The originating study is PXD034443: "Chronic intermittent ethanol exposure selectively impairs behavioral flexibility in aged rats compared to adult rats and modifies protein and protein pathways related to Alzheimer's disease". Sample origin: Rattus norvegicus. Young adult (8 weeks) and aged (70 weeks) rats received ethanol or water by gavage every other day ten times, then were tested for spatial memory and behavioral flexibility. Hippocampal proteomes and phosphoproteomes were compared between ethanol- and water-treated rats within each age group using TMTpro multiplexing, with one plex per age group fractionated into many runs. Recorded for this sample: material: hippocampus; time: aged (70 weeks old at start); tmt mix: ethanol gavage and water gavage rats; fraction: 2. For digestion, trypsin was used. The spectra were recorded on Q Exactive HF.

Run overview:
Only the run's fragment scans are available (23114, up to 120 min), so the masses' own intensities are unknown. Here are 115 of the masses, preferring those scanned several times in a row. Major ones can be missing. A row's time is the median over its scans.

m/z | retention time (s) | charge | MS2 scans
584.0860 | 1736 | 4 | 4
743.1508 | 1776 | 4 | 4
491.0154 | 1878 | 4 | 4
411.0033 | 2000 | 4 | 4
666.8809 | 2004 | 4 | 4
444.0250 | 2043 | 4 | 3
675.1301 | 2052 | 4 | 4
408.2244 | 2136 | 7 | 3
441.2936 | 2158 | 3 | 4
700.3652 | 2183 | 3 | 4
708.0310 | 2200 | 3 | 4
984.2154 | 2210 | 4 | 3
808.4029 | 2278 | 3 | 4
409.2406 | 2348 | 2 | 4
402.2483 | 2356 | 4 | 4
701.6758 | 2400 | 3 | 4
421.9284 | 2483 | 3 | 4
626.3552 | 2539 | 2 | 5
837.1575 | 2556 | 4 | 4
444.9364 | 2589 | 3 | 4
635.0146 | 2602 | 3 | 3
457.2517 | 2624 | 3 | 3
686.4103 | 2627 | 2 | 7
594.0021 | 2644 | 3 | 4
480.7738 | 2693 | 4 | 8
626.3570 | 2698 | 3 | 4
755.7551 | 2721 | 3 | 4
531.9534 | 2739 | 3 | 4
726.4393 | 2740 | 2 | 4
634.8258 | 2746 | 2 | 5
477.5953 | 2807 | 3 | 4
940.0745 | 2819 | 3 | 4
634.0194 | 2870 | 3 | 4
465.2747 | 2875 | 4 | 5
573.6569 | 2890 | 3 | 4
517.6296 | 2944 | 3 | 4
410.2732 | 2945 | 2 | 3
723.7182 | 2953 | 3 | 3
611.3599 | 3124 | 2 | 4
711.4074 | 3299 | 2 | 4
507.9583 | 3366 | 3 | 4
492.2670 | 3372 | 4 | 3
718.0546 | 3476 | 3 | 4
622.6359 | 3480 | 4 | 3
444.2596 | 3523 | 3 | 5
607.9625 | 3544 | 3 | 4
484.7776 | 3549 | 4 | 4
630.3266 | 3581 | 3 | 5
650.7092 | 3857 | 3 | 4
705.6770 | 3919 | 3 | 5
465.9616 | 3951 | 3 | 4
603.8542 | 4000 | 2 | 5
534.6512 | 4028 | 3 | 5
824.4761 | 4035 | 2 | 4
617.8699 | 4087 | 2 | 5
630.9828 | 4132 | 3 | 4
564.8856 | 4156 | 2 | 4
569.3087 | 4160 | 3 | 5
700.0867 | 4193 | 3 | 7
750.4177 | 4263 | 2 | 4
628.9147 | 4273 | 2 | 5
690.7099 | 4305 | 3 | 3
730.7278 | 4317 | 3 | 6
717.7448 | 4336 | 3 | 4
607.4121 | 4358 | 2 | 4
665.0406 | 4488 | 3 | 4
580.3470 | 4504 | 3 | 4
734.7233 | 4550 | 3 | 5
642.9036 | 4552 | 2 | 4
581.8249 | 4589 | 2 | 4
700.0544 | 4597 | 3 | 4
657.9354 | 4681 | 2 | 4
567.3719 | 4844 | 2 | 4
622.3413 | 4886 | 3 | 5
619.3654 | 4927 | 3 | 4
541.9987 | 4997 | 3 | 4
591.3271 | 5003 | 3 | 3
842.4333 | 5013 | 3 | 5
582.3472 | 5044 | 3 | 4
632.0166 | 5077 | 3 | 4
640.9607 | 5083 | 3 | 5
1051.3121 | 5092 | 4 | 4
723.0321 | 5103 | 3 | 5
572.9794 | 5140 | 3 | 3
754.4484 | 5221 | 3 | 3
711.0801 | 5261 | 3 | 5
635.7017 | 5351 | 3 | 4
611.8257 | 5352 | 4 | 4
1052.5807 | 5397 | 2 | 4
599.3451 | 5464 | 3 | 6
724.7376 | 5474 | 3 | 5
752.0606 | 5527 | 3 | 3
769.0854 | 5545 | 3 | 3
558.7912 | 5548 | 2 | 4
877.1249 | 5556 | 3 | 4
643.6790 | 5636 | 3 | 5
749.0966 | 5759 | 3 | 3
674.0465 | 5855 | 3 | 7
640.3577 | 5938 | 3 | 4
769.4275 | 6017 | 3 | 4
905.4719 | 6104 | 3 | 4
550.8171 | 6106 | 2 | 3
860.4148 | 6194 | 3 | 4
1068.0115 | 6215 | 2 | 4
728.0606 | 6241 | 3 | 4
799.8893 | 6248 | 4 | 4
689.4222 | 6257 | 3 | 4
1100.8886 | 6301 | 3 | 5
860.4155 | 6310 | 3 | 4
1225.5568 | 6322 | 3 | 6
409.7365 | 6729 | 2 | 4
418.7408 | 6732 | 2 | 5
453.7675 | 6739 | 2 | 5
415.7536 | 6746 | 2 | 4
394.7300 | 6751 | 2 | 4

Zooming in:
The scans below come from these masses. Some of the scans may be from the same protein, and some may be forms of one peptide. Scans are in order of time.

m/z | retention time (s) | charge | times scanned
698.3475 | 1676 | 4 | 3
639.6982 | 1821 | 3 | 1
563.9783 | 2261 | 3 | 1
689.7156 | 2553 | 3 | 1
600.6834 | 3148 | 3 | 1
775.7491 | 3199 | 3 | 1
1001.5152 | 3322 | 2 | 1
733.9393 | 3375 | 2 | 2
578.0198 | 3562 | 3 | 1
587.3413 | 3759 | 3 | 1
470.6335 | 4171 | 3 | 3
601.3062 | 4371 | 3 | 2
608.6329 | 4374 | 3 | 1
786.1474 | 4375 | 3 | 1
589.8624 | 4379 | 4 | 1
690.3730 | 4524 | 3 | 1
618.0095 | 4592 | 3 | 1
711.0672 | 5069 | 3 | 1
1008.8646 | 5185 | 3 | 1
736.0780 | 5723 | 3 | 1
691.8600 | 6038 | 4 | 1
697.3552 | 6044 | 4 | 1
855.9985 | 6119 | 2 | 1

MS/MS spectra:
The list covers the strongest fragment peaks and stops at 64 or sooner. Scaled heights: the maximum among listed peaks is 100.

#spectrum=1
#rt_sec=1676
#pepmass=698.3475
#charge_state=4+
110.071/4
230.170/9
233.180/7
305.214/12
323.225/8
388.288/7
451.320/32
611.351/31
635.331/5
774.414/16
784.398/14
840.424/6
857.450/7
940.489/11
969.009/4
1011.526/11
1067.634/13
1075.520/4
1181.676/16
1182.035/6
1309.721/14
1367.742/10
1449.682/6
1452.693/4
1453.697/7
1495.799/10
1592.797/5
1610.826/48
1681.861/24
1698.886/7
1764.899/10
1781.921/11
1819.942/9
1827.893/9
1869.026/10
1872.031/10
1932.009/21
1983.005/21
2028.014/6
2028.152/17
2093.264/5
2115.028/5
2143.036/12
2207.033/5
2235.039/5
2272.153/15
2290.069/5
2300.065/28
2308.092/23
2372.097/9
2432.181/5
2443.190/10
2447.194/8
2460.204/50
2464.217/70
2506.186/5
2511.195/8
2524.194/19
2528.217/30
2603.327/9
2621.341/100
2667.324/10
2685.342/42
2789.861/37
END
Best match: no reliable match

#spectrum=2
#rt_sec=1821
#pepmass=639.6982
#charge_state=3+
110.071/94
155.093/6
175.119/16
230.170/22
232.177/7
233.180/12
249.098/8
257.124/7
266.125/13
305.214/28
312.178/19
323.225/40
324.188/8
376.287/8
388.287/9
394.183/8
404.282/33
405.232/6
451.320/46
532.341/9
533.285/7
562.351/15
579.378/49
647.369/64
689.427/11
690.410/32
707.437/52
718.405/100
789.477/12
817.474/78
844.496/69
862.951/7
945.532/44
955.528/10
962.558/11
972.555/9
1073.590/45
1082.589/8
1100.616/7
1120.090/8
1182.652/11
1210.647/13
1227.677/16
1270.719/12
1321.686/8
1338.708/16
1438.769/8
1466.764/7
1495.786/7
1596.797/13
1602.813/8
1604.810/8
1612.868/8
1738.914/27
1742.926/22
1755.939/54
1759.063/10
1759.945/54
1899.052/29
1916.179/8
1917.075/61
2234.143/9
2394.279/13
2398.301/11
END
Best match: [TMTpro]-VQDAVQQHQQK[TMTpro], 99%
Source protein: ATPase family AAA domain-containing protein 3A (Atad3a, Q3KRE0)
Fragment assignments: [(451.320, "y1+ +K[TMTpro]"), (579.378, "y2+ +Q"), (707.437, "y3+ +Q"), (844.496, "y4+ +H"), (972.555, "y5+ +Q"), (1100.616, "y6+ +Q"), (1270.719, "y8+ +AV"), (404.282, "b1+ +[TMTpro]-V"), (532.341, "b2+ +Q"), (647.369, "b3+ +D"), (718.405, "b4+ +A"), (817.474, "b5+ +V"), (945.532, "b6+ +Q"), (1073.590, "b7+ +Q"), (1210.647, "b8+ +H"), (1338.708, "b9+ +Q"), (1466.764, "b10+ +Q"), (562.351, "y2-NH3+"), (689.427, "y3-H2O+"), (690.410, "y3-NH3+"), (955.528, "y5-NH3+"), (1182.652, "y7-NH3+"), (1495.786, "y10-H2O+"), (1321.686, "b9-NH3+"), (376.287, "a1+"), (789.477, "a5+"), (1438.769, "a10+"), (1917.075, "prec+"), (257.124, "internal-QQ"), (266.125, "internal-QH"), (394.183, "internal-QQH"), (110.071, "immonium H"), (305.214, "tag ion")]

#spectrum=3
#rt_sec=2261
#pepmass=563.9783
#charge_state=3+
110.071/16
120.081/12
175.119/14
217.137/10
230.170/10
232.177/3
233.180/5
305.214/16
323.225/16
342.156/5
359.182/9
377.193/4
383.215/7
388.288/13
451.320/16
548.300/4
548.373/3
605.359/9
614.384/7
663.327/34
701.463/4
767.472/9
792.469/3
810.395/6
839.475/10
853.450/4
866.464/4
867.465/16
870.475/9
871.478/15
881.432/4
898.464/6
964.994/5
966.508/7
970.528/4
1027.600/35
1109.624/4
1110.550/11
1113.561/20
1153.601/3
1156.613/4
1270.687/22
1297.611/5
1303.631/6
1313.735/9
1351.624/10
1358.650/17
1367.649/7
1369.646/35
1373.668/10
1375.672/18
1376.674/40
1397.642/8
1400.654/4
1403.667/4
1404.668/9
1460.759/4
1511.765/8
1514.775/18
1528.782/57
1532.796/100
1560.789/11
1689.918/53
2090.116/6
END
Best match: unidentified

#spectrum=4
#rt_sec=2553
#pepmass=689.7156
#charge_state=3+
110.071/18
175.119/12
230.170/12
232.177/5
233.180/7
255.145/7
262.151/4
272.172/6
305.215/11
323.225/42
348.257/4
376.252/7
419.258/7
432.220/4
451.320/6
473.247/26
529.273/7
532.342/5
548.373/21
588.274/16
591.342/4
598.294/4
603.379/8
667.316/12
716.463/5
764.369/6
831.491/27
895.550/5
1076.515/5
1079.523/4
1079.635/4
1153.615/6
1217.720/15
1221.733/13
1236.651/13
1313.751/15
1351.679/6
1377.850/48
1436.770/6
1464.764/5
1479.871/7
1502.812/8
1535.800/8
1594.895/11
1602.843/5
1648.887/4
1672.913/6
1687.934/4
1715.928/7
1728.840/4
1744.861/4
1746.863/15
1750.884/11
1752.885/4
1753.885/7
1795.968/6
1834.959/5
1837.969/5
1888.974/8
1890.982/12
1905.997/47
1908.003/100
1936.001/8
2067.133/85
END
Best match: [TMTpro]-NIALDK[TMTpro]TDDSNPR, 99%
Source protein: WD repeat-containing protein 70 (Wdr70, Q5EB92)
Fragment assignments: [(175.119, "y1+ +R"), (272.172, "y2+ +P"), (473.247, "y4+ +SN"), (588.274, "y5+ +D"), (1236.651, "y8+ +K[TMTpro]TD"), (1351.679, "y9+ +D"), (1464.764, "y10+ +L"), (1535.800, "y11+ +A"), (1648.887, "y12+ +I"), (419.258, "b1+ +[TMTpro]-N"), (532.342, "b2+ +I"), (603.379, "b3+ +A"), (716.463, "b4+ +L"), (831.491, "b5+ +D"), (1479.871, "b8+ +K[TMTpro]TD"), (1594.895, "b9+ +D"), (1795.968, "b11+ +SN"), (255.145, "y2-NH3+"), (2067.133, "prec+"), (305.215, "tag ion")]

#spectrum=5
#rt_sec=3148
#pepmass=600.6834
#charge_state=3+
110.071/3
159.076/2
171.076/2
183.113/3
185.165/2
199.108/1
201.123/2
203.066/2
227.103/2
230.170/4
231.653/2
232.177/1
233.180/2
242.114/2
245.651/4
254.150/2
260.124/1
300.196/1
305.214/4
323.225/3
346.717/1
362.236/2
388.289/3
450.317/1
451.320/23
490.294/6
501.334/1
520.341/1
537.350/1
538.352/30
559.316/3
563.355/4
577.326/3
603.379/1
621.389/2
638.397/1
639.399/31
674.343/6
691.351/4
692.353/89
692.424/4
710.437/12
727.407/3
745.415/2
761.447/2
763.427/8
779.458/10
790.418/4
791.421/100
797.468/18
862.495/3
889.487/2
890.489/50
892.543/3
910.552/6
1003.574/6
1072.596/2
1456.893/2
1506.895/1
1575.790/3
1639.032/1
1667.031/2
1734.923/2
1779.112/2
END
Best match: [TMTpro]-GQSDVVLSATSK[TMTpro], 99%
Source protein: Aftiphilin (Aftph, A0A8I5ZX25)
Fragment assignments: [(451.320, "y1+ +K[TMTpro]"), (538.352, "y2+ +S"), (639.399, "y3+ +T"), (710.437, "y4+ +A"), (797.468, "y5+ +S"), (910.552, "y6+ +L"), (362.236, "b1+ +[TMTpro]-G"), (490.294, "b2+ +Q"), (577.326, "b3+ +S"), (692.353, "b4+ +D"), (791.421, "b5+ +V"), (890.489, "b6+ +V"), (1003.574, "b7+ +L"), (520.341, "y2-H2O+"), (621.389, "y3-H2O+"), (692.424, "y4-H2O+"), (346.717, "y4-H2O++"), (779.458, "y5-H2O+"), (892.543, "y6-H2O+"), (559.316, "b3-H2O+"), (674.343, "b4-H2O+"), (1072.596, "b8-H2O+"), (763.427, "a5+"), (862.495, "a6+"), (159.076, "internal-SA"), (183.113, "internal-LS-H2O"), (201.123, "internal-LS"), (203.066, "internal-SD"), (242.114, "internal-SAT-H2O"), (260.124, "internal-SAT"), (305.214, "tag ion")]

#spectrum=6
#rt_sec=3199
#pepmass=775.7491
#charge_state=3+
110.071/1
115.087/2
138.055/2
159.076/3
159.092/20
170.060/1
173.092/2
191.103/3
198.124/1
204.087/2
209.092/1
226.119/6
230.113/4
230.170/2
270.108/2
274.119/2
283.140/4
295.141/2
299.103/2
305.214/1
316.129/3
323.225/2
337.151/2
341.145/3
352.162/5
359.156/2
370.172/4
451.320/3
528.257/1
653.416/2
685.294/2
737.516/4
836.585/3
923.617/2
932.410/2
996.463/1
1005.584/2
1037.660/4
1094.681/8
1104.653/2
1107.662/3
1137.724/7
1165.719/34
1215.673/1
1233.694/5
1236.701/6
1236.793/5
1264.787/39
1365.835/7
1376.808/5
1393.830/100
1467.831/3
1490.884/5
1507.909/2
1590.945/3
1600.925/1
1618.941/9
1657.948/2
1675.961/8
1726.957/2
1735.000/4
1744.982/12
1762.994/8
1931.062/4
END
Best match: [TMTpro]-K[TMTpro]VSNGAVEPQGSWEGTA, 99%
Source protein: Protein GPR107 (Gpr107, D3ZWZ9)
Fragment assignments: [(191.103, "y2+ +TA"), (932.410, "y9+"), (737.516, "b1+ +[TMTpro]-K[TMTpro]"), (836.585, "b2+ +V"), (923.617, "b3+ +S"), (1037.660, "b4+ +N"), (1094.681, "b5+ +G"), (1165.719, "b6+ +A"), (1264.787, "b7+ +V"), (1393.830, "b8+ +E"), (1490.884, "b9+ +P"), (1618.941, "b10+ +Q"), (1675.961, "b11+ +G"), (1762.994, "b12+ +S"), (173.092, "y2-H2O+"), (230.113, "y3-H2O+"), (359.156, "y4-H2O+"), (1376.808, "b8-NH3+"), (1600.925, "b10-H2O+"), (1657.948, "b11-H2O+"), (1744.982, "b12-H2O+"), (1931.062, "b13-H2O+"), (1137.724, "a6+"), (1236.793, "a7+"), (1365.835, "a8+"), (1590.945, "a10+"), (1735.000, "a12+"), (159.076, "internal-GT"), (198.124, "internal-PQ-CO"), (226.119, "internal-PQ"), (274.119, "internal-SW"), (283.140, "internal-PQG"), (316.129, "internal-WE"), (370.172, "internal-PQGS"), (685.294, "internal-PQGSWE"), (159.092, "immonium W"), (305.214, "tag ion")]

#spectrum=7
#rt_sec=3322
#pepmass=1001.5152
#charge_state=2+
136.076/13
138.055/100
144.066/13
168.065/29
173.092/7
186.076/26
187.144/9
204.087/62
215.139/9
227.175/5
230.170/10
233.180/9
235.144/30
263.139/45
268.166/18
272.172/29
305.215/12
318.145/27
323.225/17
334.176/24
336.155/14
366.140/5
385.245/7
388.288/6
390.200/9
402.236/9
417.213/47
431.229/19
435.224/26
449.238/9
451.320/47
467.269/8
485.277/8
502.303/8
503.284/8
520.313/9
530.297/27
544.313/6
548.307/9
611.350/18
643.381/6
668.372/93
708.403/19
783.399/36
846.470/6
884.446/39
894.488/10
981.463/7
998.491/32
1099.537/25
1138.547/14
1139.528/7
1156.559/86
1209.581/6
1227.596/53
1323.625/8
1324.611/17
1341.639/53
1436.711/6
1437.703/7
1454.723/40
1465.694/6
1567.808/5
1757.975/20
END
Best match: VYATILNAGTNTDGC[Carbamidomethyl]K[TMTpro], 99%
Source protein: Fatty acid synthase (Fasn, P12785)
Fragment assignments: [(451.320, "y1+ +K[TMTpro]"), (611.350, "y2+ +C[Carbamidomethyl]"), (668.372, "y3+ +G"), (783.399, "y4+ +D"), (884.446, "y5+ +T"), (998.491, "y6+ +N"), (1099.537, "y7+ +T"), (1156.559, "y8+ +G"), (1227.596, "y9+ +A"), (1341.639, "y10+ +N"), (1454.723, "y11+ +L"), (1567.808, "y12+ +I"), (263.139, "b2+ +VY"), (334.176, "b3+ +A"), (435.224, "b4+ +T"), (548.307, "b5+ +I"), (846.470, "b8+ +LNA"), (981.463, "y6-NH3+"), (1138.547, "y8-H2O+"), (1139.528, "y8-NH3+"), (1209.581, "y9-H2O+"), (1323.625, "y10-H2O+"), (1324.611, "y10-NH3+"), (1436.711, "y11-H2O+"), (1437.703, "y11-NH3+"), (417.213, "b4-H2O+"), (530.297, "b5-H2O+"), (643.381, "b6-H2O+"), (235.144, "a2+"), (520.313, "a5+"), (173.092, "internal-AT"), (187.144, "internal-TI-CO"), (215.139, "internal-TI"), (227.175, "internal-IL"), (318.145, "internal-YAT-H2O"), (336.155, "internal-YAT"), (449.238, "internal-YATI"), (136.076, "immonium Y"), (305.215, "tag ion")]

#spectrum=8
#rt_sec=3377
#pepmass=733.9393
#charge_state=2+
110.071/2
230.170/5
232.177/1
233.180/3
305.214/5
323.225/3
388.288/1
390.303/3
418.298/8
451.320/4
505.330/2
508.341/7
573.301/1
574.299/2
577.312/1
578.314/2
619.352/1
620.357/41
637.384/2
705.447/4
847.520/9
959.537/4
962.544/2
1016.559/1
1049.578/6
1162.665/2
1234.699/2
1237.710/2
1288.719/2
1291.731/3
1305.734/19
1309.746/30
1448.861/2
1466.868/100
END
Best match: [TMTpro]-LSDIPEGK[TMTpro], 99%
Source protein: Cytochrome b-c1 complex subunit Rieske, mitochondrial (Uqcrfs1, P20788)
Fragment assignments: [(451.320, "y1+ +K[TMTpro]"), (508.341, "y2+ +G"), (637.384, "y3+ +E"), (847.520, "y5+ +IP"), (962.544, "y6+ +D"), (1049.578, "y7+ +S"), (418.298, "b1+ +[TMTpro]-L"), (505.330, "b2+ +S"), (620.357, "b3+ +D"), (959.537, "b6+ +IPE"), (1016.559, "b7+ +G"), (390.303, "a1+"), (1466.868, "prec+"), (305.214, "tag ion")]

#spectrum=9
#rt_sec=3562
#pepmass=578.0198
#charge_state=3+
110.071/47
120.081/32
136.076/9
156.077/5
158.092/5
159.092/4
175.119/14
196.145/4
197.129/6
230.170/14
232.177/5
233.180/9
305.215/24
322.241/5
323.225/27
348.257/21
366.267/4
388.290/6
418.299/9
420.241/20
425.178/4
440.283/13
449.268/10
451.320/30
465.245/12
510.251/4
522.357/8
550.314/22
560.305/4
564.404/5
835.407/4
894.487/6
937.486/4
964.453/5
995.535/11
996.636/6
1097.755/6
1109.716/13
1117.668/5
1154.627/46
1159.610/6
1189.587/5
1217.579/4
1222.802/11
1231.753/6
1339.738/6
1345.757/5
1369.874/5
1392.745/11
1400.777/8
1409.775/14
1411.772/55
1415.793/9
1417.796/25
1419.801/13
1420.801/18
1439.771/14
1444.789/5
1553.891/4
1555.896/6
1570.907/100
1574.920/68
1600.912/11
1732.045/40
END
Best match: [TMTpro]-K[TMTpro]TGTILFMGR, 90%
Source protein: Neuroserpin (Serpini1, Q9JLD2)
Fragment assignments: [(175.119, "y1+ +R"), (510.251, "y4+ +FMG"), (894.487, "y8+"), (995.535, "y9+ +T"), (996.636, "b4+"), (1109.716, "b5+ +I"), (1222.802, "b6+ +L"), (1369.874, "b7+ +F"), (158.092, "y1-NH3+"), (1732.045, "prec+"), (120.081, "immonium F"), (305.215, "tag ion")]

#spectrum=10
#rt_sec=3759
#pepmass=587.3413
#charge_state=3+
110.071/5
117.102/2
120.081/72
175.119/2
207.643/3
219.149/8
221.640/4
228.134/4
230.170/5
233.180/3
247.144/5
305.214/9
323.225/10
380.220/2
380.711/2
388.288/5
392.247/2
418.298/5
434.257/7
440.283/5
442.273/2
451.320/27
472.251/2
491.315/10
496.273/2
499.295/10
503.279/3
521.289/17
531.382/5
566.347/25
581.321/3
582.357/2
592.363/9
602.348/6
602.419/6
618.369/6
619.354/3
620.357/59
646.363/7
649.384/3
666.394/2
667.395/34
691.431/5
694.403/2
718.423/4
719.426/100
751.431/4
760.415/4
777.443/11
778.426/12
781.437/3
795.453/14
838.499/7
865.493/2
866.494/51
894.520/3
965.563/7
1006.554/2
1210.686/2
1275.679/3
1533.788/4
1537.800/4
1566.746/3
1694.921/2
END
Best match: [TMTpro]-ESVVFVQTDK[TMTpro], 99%
Source protein: Alpha-1-inhibitor 3 (A1i3, P14046) (or a close relative)
Fragment assignments: [(451.320, "y1+ +K[TMTpro]"), (566.347, "y2+ +D"), (667.395, "y3+ +T"), (795.453, "y4+ +Q"), (894.520, "y5+ +V"), (434.257, "b1+ +[TMTpro]-E"), (521.289, "b2+ +S"), (620.357, "b3+ +V"), (719.426, "b4+ +V"), (866.494, "b5+ +F"), (965.563, "b6+ +V"), (649.384, "y3-H2O+"), (777.443, "y4-H2O+"), (778.426, "y4-NH3+"), (503.279, "b2-H2O+"), (602.348, "b3-H2O+"), (592.363, "a3+"), (691.431, "a4+"), (838.499, "a5+"), (219.149, "internal-VF-CO"), (228.134, "internal-VQ"), (247.144, "internal-VF"), (120.081, "immonium F"), (305.214, "tag ion")]

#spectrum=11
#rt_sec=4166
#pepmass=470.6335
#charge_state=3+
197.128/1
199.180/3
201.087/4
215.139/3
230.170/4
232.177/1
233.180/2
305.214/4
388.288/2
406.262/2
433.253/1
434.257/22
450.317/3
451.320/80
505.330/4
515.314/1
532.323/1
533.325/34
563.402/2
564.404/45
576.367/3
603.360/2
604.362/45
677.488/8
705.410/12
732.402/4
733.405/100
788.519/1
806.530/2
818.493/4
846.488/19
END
Best match: [TMTpro]-EVAELLK[TMTpro], 99%
Source protein: Fatty acid synthase (Fasn, P12785)
Fragment assignments: [(451.320, "y1+ +K[TMTpro]"), (564.404, "y2+ +L"), (677.488, "y3+ +L"), (806.530, "y4+ +E"), (434.257, "b1+ +[TMTpro]-E"), (533.325, "b2+ +V"), (604.362, "b3+ +A"), (733.405, "b4+ +E"), (846.488, "b5+ +L"), (788.519, "y4-H2O+"), (515.314, "b2-H2O+"), (406.262, "a1+"), (505.330, "a2+"), (576.367, "a3+"), (705.410, "a4+"), (818.493, "a5+"), (201.087, "internal-AE"), (305.214, "tag ion")]

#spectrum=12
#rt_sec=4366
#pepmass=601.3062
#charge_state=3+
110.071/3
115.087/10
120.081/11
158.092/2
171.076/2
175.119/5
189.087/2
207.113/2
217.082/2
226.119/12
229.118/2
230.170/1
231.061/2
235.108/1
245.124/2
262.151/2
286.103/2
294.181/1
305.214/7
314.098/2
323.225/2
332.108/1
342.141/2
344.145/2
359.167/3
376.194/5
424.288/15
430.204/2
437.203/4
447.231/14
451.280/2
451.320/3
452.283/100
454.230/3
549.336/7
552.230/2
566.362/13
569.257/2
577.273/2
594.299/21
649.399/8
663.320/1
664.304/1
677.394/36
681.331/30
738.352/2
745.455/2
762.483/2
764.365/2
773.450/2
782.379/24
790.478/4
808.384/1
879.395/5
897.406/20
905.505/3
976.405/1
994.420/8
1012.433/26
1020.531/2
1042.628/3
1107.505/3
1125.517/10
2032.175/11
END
Best match: [TMTpro]-FPQLDDTSFANSR, 99%
Source protein: Fatty acid synthase (Fasn, P12785)
Fragment assignments: [(175.119, "y1+ +R"), (262.151, "y2+ +S"), (376.194, "y3+ +N"), (447.231, "y4+ +A"), (594.299, "y5+ +F"), (681.331, "y6+ +S"), (782.379, "y7+ +T"), (897.406, "y8+ +D"), (1012.433, "y9+ +D"), (1125.517, "y10+ +L"), (452.283, "b1+ +[TMTpro]-F"), (549.336, "b2+ +P"), (677.394, "b3+ +Q"), (790.478, "b4+ +L"), (905.505, "b5+ +D"), (1020.531, "b6+ +D"), (158.092, "y1-NH3+"), (245.124, "y2-NH3+"), (359.167, "y3-NH3+"), (430.204, "y4-NH3+"), (577.273, "y5-NH3+"), (663.320, "y6-H2O+"), (664.304, "y6-NH3+"), (764.365, "y7-H2O+"), (879.395, "y8-H2O+"), (994.420, "y9-H2O+"), (1107.505, "y10-H2O+"), (773.450, "b4-NH3+"), (424.288, "a1+"), (649.399, "a3+"), (762.483, "a4+"), (171.076, "internal-TS-H2O"), (189.087, "internal-TS"), (207.113, "internal-SF-CO"), (217.082, "internal-DT"), (226.119, "internal-PQ"), (229.118, "internal-LD"), (231.061, "internal-DD"), (235.108, "internal-SF"), (314.098, "internal-DDT-H2O"), (332.108, "internal-DDT"), (344.145, "internal-LDD"), (454.230, "internal-PQLD"), (569.257, "internal-PQLDD"), (120.081, "immonium F"), (305.214, "tag ion")]

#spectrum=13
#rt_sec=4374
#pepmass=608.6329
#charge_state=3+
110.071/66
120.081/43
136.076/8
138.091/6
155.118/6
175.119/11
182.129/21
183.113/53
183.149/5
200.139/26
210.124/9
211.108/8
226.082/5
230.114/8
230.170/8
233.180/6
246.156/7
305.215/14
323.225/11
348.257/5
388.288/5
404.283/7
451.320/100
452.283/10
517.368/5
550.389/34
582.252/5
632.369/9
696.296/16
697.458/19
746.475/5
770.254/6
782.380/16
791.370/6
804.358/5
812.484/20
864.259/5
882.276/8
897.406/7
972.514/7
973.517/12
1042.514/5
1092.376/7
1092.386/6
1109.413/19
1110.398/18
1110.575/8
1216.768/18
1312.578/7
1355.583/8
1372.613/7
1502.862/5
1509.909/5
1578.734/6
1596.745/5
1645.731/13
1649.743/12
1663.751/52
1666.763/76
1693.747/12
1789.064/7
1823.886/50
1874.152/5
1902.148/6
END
Best match: [TMTpro]-FPQLDDTSFANSR with a sodium ion in place of a proton (+21.982 Da); the site is not settled, 35%
Source protein: Fatty acid synthase (Fasn, P12785), if the peptide is right
Fragment assignments: [(175.119, "y1+ +R"), (782.380, "y7+"), (897.406, "y8+ +D"), (1372.613, "y12+"), (452.283, "b1+ +[TMTpro]-F"), (1042.514, "b6+"), (1355.583, "y12-NH3+"), (1823.886, "prec+"), (120.081, "immonium F"), (305.215, "tag ion")]

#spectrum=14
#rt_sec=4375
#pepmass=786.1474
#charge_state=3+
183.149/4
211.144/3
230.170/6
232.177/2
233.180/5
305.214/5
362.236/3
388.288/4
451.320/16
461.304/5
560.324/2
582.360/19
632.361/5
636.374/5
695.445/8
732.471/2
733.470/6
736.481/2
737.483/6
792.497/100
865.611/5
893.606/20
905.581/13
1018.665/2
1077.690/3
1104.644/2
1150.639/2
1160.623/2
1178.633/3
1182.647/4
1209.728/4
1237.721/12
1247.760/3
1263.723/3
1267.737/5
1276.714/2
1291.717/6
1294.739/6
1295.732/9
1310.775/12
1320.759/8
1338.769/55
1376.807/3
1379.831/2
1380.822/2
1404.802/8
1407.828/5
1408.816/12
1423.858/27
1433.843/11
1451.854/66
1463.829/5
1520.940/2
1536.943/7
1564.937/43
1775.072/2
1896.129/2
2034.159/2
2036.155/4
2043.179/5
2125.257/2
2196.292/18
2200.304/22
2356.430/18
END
Best match: [TMTpro]-GVK[TMTpro]PSC[Carbamidomethyl]TIIPLMK[TMTpro], 99%
Source protein: Fatty acid synthase (Fasn, P12785)
Fragment assignments: [(451.320, "y1+ +K[TMTpro]"), (582.360, "y2+ +M"), (695.445, "y3+ +L"), (792.497, "y4+ +P"), (905.581, "y5+ +I"), (1018.665, "y6+ +I"), (1463.829, "y10+"), (1896.129, "y11+ +K[TMTpro]"), (362.236, "b1+ +[TMTpro]-G"), (461.304, "b2+ +V"), (893.606, "b3+ +K[TMTpro]"), (1077.690, "b5+ +PS"), (1237.721, "b6+ +C[Carbamidomethyl]"), (1338.769, "b7+ +T"), (1451.854, "b8+ +I"), (1564.937, "b9+ +I"), (1775.072, "b11+ +PL"), (1320.759, "b7-H2O+"), (1433.843, "b8-H2O+"), (865.611, "a3+"), (1209.728, "a6+"), (1310.775, "a7+"), (1423.858, "a8+"), (1536.943, "a9+"), (2356.430, "prec+"), (183.149, "internal-IP-CO"), (211.144, "internal-IP"), (305.214, "tag ion")]

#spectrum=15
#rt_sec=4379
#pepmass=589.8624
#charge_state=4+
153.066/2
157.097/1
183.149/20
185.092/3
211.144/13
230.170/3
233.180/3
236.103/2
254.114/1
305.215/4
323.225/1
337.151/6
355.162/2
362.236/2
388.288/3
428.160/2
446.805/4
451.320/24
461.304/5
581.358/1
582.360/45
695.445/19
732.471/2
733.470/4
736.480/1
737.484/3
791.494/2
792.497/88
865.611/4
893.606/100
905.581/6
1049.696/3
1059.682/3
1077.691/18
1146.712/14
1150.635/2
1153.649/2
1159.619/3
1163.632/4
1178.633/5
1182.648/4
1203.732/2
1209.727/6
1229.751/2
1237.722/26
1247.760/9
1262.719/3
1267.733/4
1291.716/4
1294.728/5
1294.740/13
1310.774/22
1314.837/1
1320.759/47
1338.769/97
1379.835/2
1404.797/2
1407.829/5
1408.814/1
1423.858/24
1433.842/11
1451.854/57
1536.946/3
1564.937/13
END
The same neutral mass as scan 14, at another charge and at about the same time. Shared peaks include that scan's b7+, b8+, b9+, y1+, y2+, y3+, y4+ and y5+.
Best match: [TMTpro]-GVK[TMTpro]PSC[Carbamidomethyl]TIIPLMK[TMTpro], 99%
Source protein: Fatty acid synthase (Fasn, P12785)
Fragment assignments: [(451.320, "y1+ +K[TMTpro]"), (582.360, "y2+ +M"), (695.445, "y3+ +L"), (792.497, "y4+ +P"), (905.581, "y5+ +I"), (362.236, "b1+ +[TMTpro]-G"), (461.304, "b2+ +V"), (893.606, "b3+ +K[TMTpro]"), (1077.691, "b5+ +PS"), (1237.722, "b6+ +C[Carbamidomethyl]"), (1338.769, "b7+ +T"), (1451.854, "b8+ +I"), (1564.937, "b9+ +I"), (1262.719, "y8-NH3+"), (1059.682, "b5-H2O+"), (1320.759, "b7-H2O+"), (1433.842, "b8-H2O+"), (865.611, "a3+"), (1049.696, "a5+"), (1209.727, "a6+"), (1310.774, "a7+"), (1423.858, "a8+"), (1536.946, "a9+"), (157.097, "internal-PS-CO"), (183.149, "internal-IP-CO"), (185.092, "internal-PS"), (211.144, "internal-IP"), (305.215, "tag ion")]

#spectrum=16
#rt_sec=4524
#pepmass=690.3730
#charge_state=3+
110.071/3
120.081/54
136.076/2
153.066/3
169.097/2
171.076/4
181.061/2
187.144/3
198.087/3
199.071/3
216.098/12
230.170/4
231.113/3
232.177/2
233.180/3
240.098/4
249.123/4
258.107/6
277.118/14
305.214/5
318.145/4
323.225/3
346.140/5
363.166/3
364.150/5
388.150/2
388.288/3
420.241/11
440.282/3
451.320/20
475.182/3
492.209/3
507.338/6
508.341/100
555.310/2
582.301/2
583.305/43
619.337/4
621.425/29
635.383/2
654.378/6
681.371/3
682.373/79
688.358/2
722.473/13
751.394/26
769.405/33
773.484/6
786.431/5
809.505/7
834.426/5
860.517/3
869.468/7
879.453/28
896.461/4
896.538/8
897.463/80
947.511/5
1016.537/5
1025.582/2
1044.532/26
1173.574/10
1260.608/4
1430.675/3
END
Best match: [TMTpro]-DYVSQFESSTLGK[TMTpro], 99%
Source protein: Apolipoprotein A-I (Apoa1, P04639)
Fragment assignments: [(451.320, "y1+ +K[TMTpro]"), (508.341, "y2+ +G"), (621.425, "y3+ +L"), (722.473, "y4+ +T"), (809.505, "y5+ +S"), (896.538, "y6+ +S"), (1025.582, "y7+ +E"), (420.241, "b1+ +[TMTpro]-D"), (583.305, "b2+ +Y"), (682.373, "b3+ +V"), (769.405, "b4+ +S"), (897.463, "b5+ +Q"), (1044.532, "b6+ +F"), (1173.574, "b7+ +E"), (1260.608, "b8+ +S"), (751.394, "b4-H2O+"), (879.453, "b5-H2O+"), (1430.675, "b10-H2O+"), (555.310, "a2+"), (654.378, "a3+"), (869.468, "a5+"), (1016.537, "a6+"), (198.087, "internal-SQ-H2O"), (216.098, "internal-SQ"), (249.123, "internal-FE-CO"), (277.118, "internal-FE"), (346.140, "internal-FES-H2O"), (363.166, "internal-SQF"), (364.150, "internal-FES"), (492.209, "internal-SQFE"), (120.081, "immonium F"), (136.076, "immonium Y"), (305.214, "tag ion")]

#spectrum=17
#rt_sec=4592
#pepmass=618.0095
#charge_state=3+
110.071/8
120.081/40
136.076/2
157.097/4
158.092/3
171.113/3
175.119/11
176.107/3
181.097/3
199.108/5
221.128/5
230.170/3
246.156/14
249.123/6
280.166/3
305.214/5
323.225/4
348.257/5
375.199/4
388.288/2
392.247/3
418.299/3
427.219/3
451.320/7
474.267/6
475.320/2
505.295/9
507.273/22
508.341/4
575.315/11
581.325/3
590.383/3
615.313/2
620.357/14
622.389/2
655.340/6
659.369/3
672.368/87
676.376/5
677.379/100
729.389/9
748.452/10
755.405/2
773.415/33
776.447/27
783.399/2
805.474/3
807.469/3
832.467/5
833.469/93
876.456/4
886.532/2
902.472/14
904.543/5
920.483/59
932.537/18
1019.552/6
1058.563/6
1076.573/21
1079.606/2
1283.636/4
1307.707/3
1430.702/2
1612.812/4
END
Best match: [TMTpro]-SDLGVGVFTPTVEAR, 99%
Source protein: a variant or close relative of Receptor-type tyrosine-protein phosphatase F (Ptprf, Q64604)
Fragment assignments: [(175.119, "y1+ +R"), (246.156, "y2+ +A"), (375.199, "y3+ +E"), (474.267, "y4+ +V"), (575.315, "y5+ +T"), (672.368, "y6+ +P"), (773.415, "y7+ +T"), (920.483, "y8+ +F"), (1019.552, "y9+ +V"), (1076.573, "y10+ +G"), (392.247, "b1+ +[TMTpro]-S"), (507.273, "b2+ +D"), (620.357, "b3+ +L"), (677.379, "b4+ +G"), (776.447, "b5+ +V"), (833.469, "b6+ +G"), (932.537, "b7+ +V"), (1079.606, "b8+ +F"), (158.092, "y1-NH3+"), (655.340, "y6-NH3+"), (755.405, "y7-H2O+"), (902.472, "y8-H2O+"), (1058.563, "y10-H2O+"), (659.369, "b4-H2O+"), (748.452, "a5+"), (805.474, "a6+"), (904.543, "a7+"), (157.097, "internal-GV"), (171.113, "internal-LG"), (181.097, "internal-TP-H2O"), (199.108, "internal-TP"), (221.128, "internal-FT-CO"), (249.123, "internal-FT"), (427.219, "internal-PTVE"), (120.081, "immonium F"), (305.214, "tag ion")]

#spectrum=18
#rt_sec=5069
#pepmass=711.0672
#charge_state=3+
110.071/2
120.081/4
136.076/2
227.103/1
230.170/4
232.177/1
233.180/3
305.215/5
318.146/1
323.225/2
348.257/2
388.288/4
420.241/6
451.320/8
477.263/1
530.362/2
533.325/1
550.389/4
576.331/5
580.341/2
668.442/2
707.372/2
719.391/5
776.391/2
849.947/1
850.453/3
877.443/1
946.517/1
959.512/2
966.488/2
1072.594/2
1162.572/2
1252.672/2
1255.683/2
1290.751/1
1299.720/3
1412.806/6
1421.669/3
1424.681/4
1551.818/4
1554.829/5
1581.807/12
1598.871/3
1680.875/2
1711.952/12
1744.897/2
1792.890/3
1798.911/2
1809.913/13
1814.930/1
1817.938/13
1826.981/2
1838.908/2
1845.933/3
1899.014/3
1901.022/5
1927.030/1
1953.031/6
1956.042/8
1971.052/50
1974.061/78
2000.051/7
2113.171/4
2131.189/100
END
Best match: [TMTpro]-DLGEIGGIIGTNDVK[TMTpro] and a sodium ion in place of a proton (+21.982 Da), position not fixed by the fragments, 90%
Source protein: Kinesin heavy chain isoform 5C (Kif5c, P56536)
Fragment assignments: [(451.320, "y1+ +K[TMTpro]"), (550.389, "y2+ +V"), (959.512, "y6+"), (1072.594, "y7+ +I"), (1299.720, "y10+ +GGI"), (1412.806, "y11+ +I"), (1598.871, "y13+ +GE"), (1711.952, "y14+ +L"), (420.241, "b1+ +[TMTpro]-D"), (533.325, "b2+ +L"), (719.391, "b4+ +GE"), (946.517, "b7+ +IGG"), (1581.807, "b13+"), (1680.875, "b14+ +V"), (2131.189, "prec+"), (305.215, "tag ion")]

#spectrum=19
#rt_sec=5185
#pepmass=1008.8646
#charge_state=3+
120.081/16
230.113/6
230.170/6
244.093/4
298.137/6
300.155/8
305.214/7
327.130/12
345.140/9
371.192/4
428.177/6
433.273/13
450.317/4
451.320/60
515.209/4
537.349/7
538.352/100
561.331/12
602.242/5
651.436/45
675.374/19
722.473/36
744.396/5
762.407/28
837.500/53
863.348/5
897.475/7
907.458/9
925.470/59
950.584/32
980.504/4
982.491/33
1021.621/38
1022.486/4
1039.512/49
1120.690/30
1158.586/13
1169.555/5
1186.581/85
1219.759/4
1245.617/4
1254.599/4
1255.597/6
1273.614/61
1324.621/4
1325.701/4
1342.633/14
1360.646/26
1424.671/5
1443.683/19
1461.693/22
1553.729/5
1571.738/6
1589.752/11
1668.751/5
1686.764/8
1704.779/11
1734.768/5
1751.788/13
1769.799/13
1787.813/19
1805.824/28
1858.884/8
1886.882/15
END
Best match: [TMTpro]-QQNSYGGFSSTQDTVVALDALSK[TMTpro], 99%
Source protein: Alpha-1-inhibitor 3 (A1i3, P14046)
Fragment assignments: [(451.320, "y1+ +K[TMTpro]"), (538.352, "y2+ +S"), (651.436, "y3+ +L"), (722.473, "y4+ +A"), (837.500, "y5+ +D"), (950.584, "y6+ +L"), (1021.621, "y7+ +A"), (1120.690, "y8+ +V"), (1219.759, "y9+ +V"), (433.273, "b1+ +[TMTpro]-Q"), (561.331, "b2+ +Q"), (675.374, "b3+ +N"), (762.407, "b4+ +S"), (925.470, "b5+ +Y"), (982.491, "b6+ +G"), (1039.512, "b7+ +G"), (1186.581, "b8+ +F"), (1273.614, "b9+ +S"), (1360.646, "b10+ +S"), (1461.693, "b11+ +T"), (1589.752, "b12+ +Q"), (1704.779, "b13+ +D"), (1805.824, "b14+ +T"), (744.396, "b4-H2O+"), (907.458, "b5-H2O+"), (1022.486, "b7-NH3+"), (1169.555, "b8-NH3+"), (1255.597, "b9-H2O+"), (1342.633, "b10-H2O+"), (1443.683, "b11-H2O+"), (1571.738, "b12-H2O+"), (1686.764, "b13-H2O+"), (1787.813, "b14-H2O+"), (1886.882, "b15-H2O+"), (897.475, "a5+"), (1158.586, "a8+"), (1245.617, "a9+"), (230.113, "internal-TQ"), (244.093, "internal-QD"), (300.155, "internal-ALD"), (327.130, "internal-TQD-H2O"), (345.140, "internal-TQD"), (371.192, "internal-ALDA"), (120.081, "immonium F"), (305.214, "tag ion")]

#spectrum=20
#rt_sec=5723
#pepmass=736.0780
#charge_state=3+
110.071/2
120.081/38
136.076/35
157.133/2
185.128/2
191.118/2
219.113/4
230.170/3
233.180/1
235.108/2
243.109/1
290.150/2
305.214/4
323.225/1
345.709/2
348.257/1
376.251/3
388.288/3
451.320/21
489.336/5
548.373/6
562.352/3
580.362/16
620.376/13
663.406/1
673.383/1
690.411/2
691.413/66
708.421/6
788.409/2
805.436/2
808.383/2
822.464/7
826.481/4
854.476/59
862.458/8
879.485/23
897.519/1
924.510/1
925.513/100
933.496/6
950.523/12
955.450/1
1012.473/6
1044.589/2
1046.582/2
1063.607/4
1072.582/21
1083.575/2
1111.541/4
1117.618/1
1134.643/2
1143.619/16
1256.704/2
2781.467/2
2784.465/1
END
Best match: [TMTpro]-ALMAYAFALAGNQEK[TMTpro], 99%
Source protein: Alpha-1-inhibitor 3 (A1i3, P14046)
Fragment assignments: [(451.320, "y1+ +K[TMTpro]"), (580.362, "y2+ +E"), (708.421, "y3+ +Q"), (822.464, "y4+ +N"), (879.485, "y5+ +G"), (950.523, "y6+ +A"), (1063.607, "y7+ +L"), (1134.643, "y8+ +A"), (376.251, "b1+ +[TMTpro]-A"), (489.336, "b2+ +L"), (620.376, "b3+ +M"), (691.413, "b4+ +A"), (854.476, "b5+ +Y"), (925.513, "b6+ +A"), (1072.582, "b7+ +F"), (1143.619, "b8+ +A"), (1256.704, "b9+ +L"), (562.352, "y2-H2O+"), (690.411, "y3-H2O+"), (345.709, "y3-H2O++"), (805.436, "y4-NH3+"), (862.458, "y5-NH3+"), (933.496, "y6-NH3+"), (1046.582, "y7-NH3+"), (1117.618, "y8-NH3+"), (348.257, "a1+"), (826.481, "a5+"), (897.519, "a6+"), (1044.589, "a7+"), (157.133, "internal-AL-CO"), (185.128, "internal-AL"), (191.118, "internal-AF-CO"), (219.113, "internal-AF"), (235.108, "internal-AY"), (243.109, "internal-NQ"), (290.150, "internal-AFA"), (120.081, "immonium F"), (136.076, "immonium Y"), (305.214, "tag ion")]

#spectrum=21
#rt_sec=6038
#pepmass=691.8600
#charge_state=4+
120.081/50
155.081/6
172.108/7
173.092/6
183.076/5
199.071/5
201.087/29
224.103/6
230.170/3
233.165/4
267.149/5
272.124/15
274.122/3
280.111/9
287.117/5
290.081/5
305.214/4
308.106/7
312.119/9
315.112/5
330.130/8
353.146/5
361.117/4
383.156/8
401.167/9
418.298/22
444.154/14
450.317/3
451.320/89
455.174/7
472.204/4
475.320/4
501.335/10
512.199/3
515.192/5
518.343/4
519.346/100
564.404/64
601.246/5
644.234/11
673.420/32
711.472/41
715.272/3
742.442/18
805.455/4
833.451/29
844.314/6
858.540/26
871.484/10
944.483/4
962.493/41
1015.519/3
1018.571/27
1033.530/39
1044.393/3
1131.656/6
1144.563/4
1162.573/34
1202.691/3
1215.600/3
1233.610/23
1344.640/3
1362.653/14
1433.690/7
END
Best match: [TMTpro]-LTPGC[Carbamidomethyl]EAEAEAEAIC[Carbamidomethyl]FFIK[TMTpro], 99%
Source protein: Fatty acid synthase (Fasn, P12785)
Fragment assignments: [(451.320, "y1+ +K[TMTpro]"), (564.404, "y2+ +I"), (711.472, "y3+ +F"), (858.540, "y4+ +F"), (1018.571, "y5+ +C[Carbamidomethyl]"), (1131.656, "y6+ +I"), (1202.691, "y7+ +A"), (418.298, "b1+ +[TMTpro]-L"), (519.346, "b2+ +T"), (673.420, "b4+ +PG"), (833.451, "b5+ +C[Carbamidomethyl]"), (962.493, "b6+ +E"), (1033.530, "b7+ +A"), (1162.573, "b8+ +E"), (1233.610, "b9+ +A"), (1362.653, "b10+ +E"), (1433.690, "b11+ +A"), (501.335, "b2-H2O+"), (944.483, "b6-H2O+"), (1015.519, "b7-H2O+"), (1144.563, "b8-H2O+"), (1215.600, "b9-H2O+"), (1344.640, "b10-H2O+"), (805.455, "a5+"), (155.081, "internal-PG"), (173.092, "internal-EA-CO"), (183.076, "internal-EA-H2O"), (201.087, "internal-EA"), (272.124, "internal-AEA"), (274.122, "internal-IC[Carbamidomethyl]"), (280.111, "internal-C[Carbamidomethyl]F-CO"), (290.081, "internal-C[Carbamidomethyl]E"), (308.106, "internal-C[Carbamidomethyl]F"), (312.119, "internal-EAE-H2O"), (315.112, "internal-PGC[Carbamidomethyl]"), (330.130, "internal-EAE"), (361.117, "internal-C[Carbamidomethyl]EA"), (401.167, "internal-EAEA"), (444.154, "internal-PGC[Carbamidomethyl]E"), (455.174, "internal-C[Carbamidomethyl]FF"), (515.192, "internal-PGC[Carbamidomethyl]EA"), (644.234, "internal-PGC[Carbamidomethyl]EAE"), (120.081, "immonium F"), (305.214, "tag ion")]

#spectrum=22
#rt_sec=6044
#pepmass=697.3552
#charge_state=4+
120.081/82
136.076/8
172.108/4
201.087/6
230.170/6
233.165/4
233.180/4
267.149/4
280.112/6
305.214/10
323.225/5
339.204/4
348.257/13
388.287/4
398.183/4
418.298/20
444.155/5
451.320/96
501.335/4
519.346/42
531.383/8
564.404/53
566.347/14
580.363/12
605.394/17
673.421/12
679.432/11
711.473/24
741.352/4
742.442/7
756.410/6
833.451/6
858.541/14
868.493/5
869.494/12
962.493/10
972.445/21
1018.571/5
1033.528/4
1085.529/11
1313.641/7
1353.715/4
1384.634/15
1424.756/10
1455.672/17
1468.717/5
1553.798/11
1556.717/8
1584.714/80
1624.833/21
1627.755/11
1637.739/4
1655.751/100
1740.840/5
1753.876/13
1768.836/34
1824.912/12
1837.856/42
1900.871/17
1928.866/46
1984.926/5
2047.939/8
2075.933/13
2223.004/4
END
Compared with scan 21, this peptide measures about 21.98 Da heavier. Shared peaks include scan 21's b5+, b6+, b7+, y1+, y2+, y3+, y4+ and y5+. Shifted by that mass: scan 21's b10+ to 1384.634, b11+ to 1455.672.
Best match: [TMTpro]-LTPGC[Carbamidomethyl]EAEAEAEAIC[Carbamidomethyl]FFIK[TMTpro] with a sodium ion in place of a proton (+21.982 Da) (unlocalised), 90%
Source protein: Fatty acid synthase (Fasn, P12785)
Fragment assignments: [(451.320, "y1+ +K[TMTpro]"), (564.404, "y2+ +I"), (711.473, "y3+ +F"), (858.541, "y4+ +F"), (1018.571, "y5+ +C[Carbamidomethyl]"), (1553.798, "y10+"), (1624.833, "y11+ +A"), (1753.876, "y12+ +E"), (1824.912, "y13+ +A"), (418.298, "b1+ +[TMTpro]-L"), (519.346, "b2+ +T"), (673.421, "b4+ +PG"), (833.451, "b5+ +C[Carbamidomethyl]"), (962.493, "b6+ +E"), (1033.528, "b7+ +A"), (1384.634, "b10+ +EAE[Cation:Na]"), (1455.672, "b11+ +A"), (1584.714, "b12+ +E"), (1655.751, "b13+ +A"), (1768.836, "b14+ +I"), (1928.866, "b15+ +C[Carbamidomethyl]"), (2075.933, "b16+ +F"), (2223.004, "b17+ +F"), (501.335, "b2-H2O+"), (1637.739, "b13-H2O+"), (1556.717, "a12+"), (1627.755, "a13+"), (1740.840, "a14+"), (1900.871, "a15+"), (2047.939, "a16+"), (201.087, "internal-EA"), (444.155, "internal-PGC[Carbamidomethyl]E"), (120.081, "immonium F"), (305.214, "tag ion")]

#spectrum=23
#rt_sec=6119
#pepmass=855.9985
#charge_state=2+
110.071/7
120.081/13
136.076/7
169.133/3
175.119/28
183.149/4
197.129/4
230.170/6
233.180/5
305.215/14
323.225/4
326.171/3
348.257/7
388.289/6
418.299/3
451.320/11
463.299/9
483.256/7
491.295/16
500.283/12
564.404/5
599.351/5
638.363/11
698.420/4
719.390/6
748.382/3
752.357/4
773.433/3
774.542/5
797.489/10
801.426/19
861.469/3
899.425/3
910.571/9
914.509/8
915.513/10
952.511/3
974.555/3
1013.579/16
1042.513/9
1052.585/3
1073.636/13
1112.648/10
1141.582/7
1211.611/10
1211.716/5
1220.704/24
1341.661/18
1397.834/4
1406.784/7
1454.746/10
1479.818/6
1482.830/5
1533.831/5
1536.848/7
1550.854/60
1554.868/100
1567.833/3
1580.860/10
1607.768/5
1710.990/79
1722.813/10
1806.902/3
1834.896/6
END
Best match: [TMTpro]-WFYIVVVPIDR, 99%
Source protein: Receptor-type tyrosine-protein phosphatase F (Ptprf, Q64604)
Fragment assignments: [(175.119, "y1+ +R"), (500.283, "y4+ +PID"), (599.351, "y5+ +V"), (698.420, "y6+ +V"), (797.489, "y7+ +V"), (910.571, "y8+ +I"), (1073.636, "y9+ +Y"), (1220.704, "y10+ +F"), (491.295, "b1+ +[TMTpro]-W"), (638.363, "b2+ +F"), (801.426, "b3+ +Y"), (914.509, "b4+ +I"), (1013.579, "b5+ +V"), (1112.648, "b6+ +V"), (1211.716, "b7+ +V"), (483.256, "y4-NH3+"), (463.299, "a1+"), (773.433, "a3+"), (1710.990, "prec+"), (326.171, "internal-PID"), (120.081, "immonium F"), (136.076, "immonium Y"), (305.215, "tag ion")]

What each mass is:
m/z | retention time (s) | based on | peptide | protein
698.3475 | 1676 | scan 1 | not assigned | -
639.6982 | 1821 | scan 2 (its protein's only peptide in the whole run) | [TMTpro]-VQDAVQQHQQK[TMTpro] | Atad3a (rests on one peptide)
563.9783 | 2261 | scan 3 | not assigned | -
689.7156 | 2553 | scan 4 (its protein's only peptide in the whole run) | [TMTpro]-NIALDK[TMTpro]TDDSNPR | Wdr70 (rests on one peptide)
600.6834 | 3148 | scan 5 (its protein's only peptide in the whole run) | [TMTpro]-GQSDVVLSATSK[TMTpro] | Aftph (rests on one peptide)
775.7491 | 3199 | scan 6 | [TMTpro]-K[TMTpro]VSNGAVEPQGSWEGTA | Gpr107
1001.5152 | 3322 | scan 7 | VYATILNAGTNTDGC[Carbamidomethyl]K[TMTpro] | Fasn
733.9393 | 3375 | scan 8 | [TMTpro]-LSDIPEGK[TMTpro] | Uqcrfs1
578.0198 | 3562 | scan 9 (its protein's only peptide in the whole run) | [TMTpro]-K[TMTpro]TGTILFMGR | Serpini1 (rests on one peptide)
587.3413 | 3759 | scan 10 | [TMTpro]-ESVVFVQTDK[TMTpro] | A1i3 (or a close relative)
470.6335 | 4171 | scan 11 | [TMTpro]-EVAELLK[TMTpro] | Fasn
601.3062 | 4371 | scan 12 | [TMTpro]-FPQLDDTSFANSR | Fasn
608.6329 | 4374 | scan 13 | [TMTpro]-FPQLDDTSFANSR + a sodium ion in place of a proton (+21.982 Da) (site open) (only a guess) | Fasn, if the peptide is right
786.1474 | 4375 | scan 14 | [TMTpro]-GVK[TMTpro]PSC[Carbamidomethyl]TIIPLMK[TMTpro] | Fasn
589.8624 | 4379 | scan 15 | [TMTpro]-GVK[TMTpro]PSC[Carbamidomethyl]TIIPLMK[TMTpro] | Fasn
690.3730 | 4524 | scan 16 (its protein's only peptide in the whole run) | [TMTpro]-DYVSQFESSTLGK[TMTpro] | Apoa1 (rests on one peptide)
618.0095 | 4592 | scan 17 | [TMTpro]-SDLGVGVFTPTVEAR | a variant or close relative of Ptprf
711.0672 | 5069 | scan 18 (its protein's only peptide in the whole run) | [TMTpro]-DLGEIGGIIGTNDVK[TMTpro] + a sodium ion in place of a proton (+21.982 Da) (site open) | Kif5c (rests on one peptide)
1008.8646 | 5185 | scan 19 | [TMTpro]-QQNSYGGFSSTQDTVVALDALSK[TMTpro] | A1i3
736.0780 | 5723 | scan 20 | [TMTpro]-ALMAYAFALAGNQEK[TMTpro] | A1i3
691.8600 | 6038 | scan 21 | [TMTpro]-LTPGC[Carbamidomethyl]EAEAEAEAIC[Carbamidomethyl]FFIK[TMTpro] | Fasn
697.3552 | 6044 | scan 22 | [TMTpro]-LTPGC[Carbamidomethyl]EAEAEAEAIC[Carbamidomethyl]FFIK[TMTpro] and a sodium ion in place of a proton (+21.982 Da), position not fixed by the fragments | Fasn
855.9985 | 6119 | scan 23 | [TMTpro]-WFYIVVVPIDR | Ptprf

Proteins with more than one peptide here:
- Scans 7, 11, 12, 14, 15, 21 and 22: 5 peptides of Fatty acid synthase (Fasn, P12785). These scans cover residues 242-257, 774-786, 1706-1718, 1803-1809 and 2349-2367 of its 2505 residues. Scan 13 may belong here too.
- Scans 10, 19 and 20: 3 peptides of Alpha-1-inhibitor 3 (A1i3, P14046). These scans cover residues 126-135, 1151-1165 and 1244-1266 of its 1477 residues. 1 of the peptides could also come from a close relative.
- Scans 17 and 23: 2 peptides of Receptor-type tyrosine-protein phosphatase F (Ptprf, Q64604) or of its close relatives.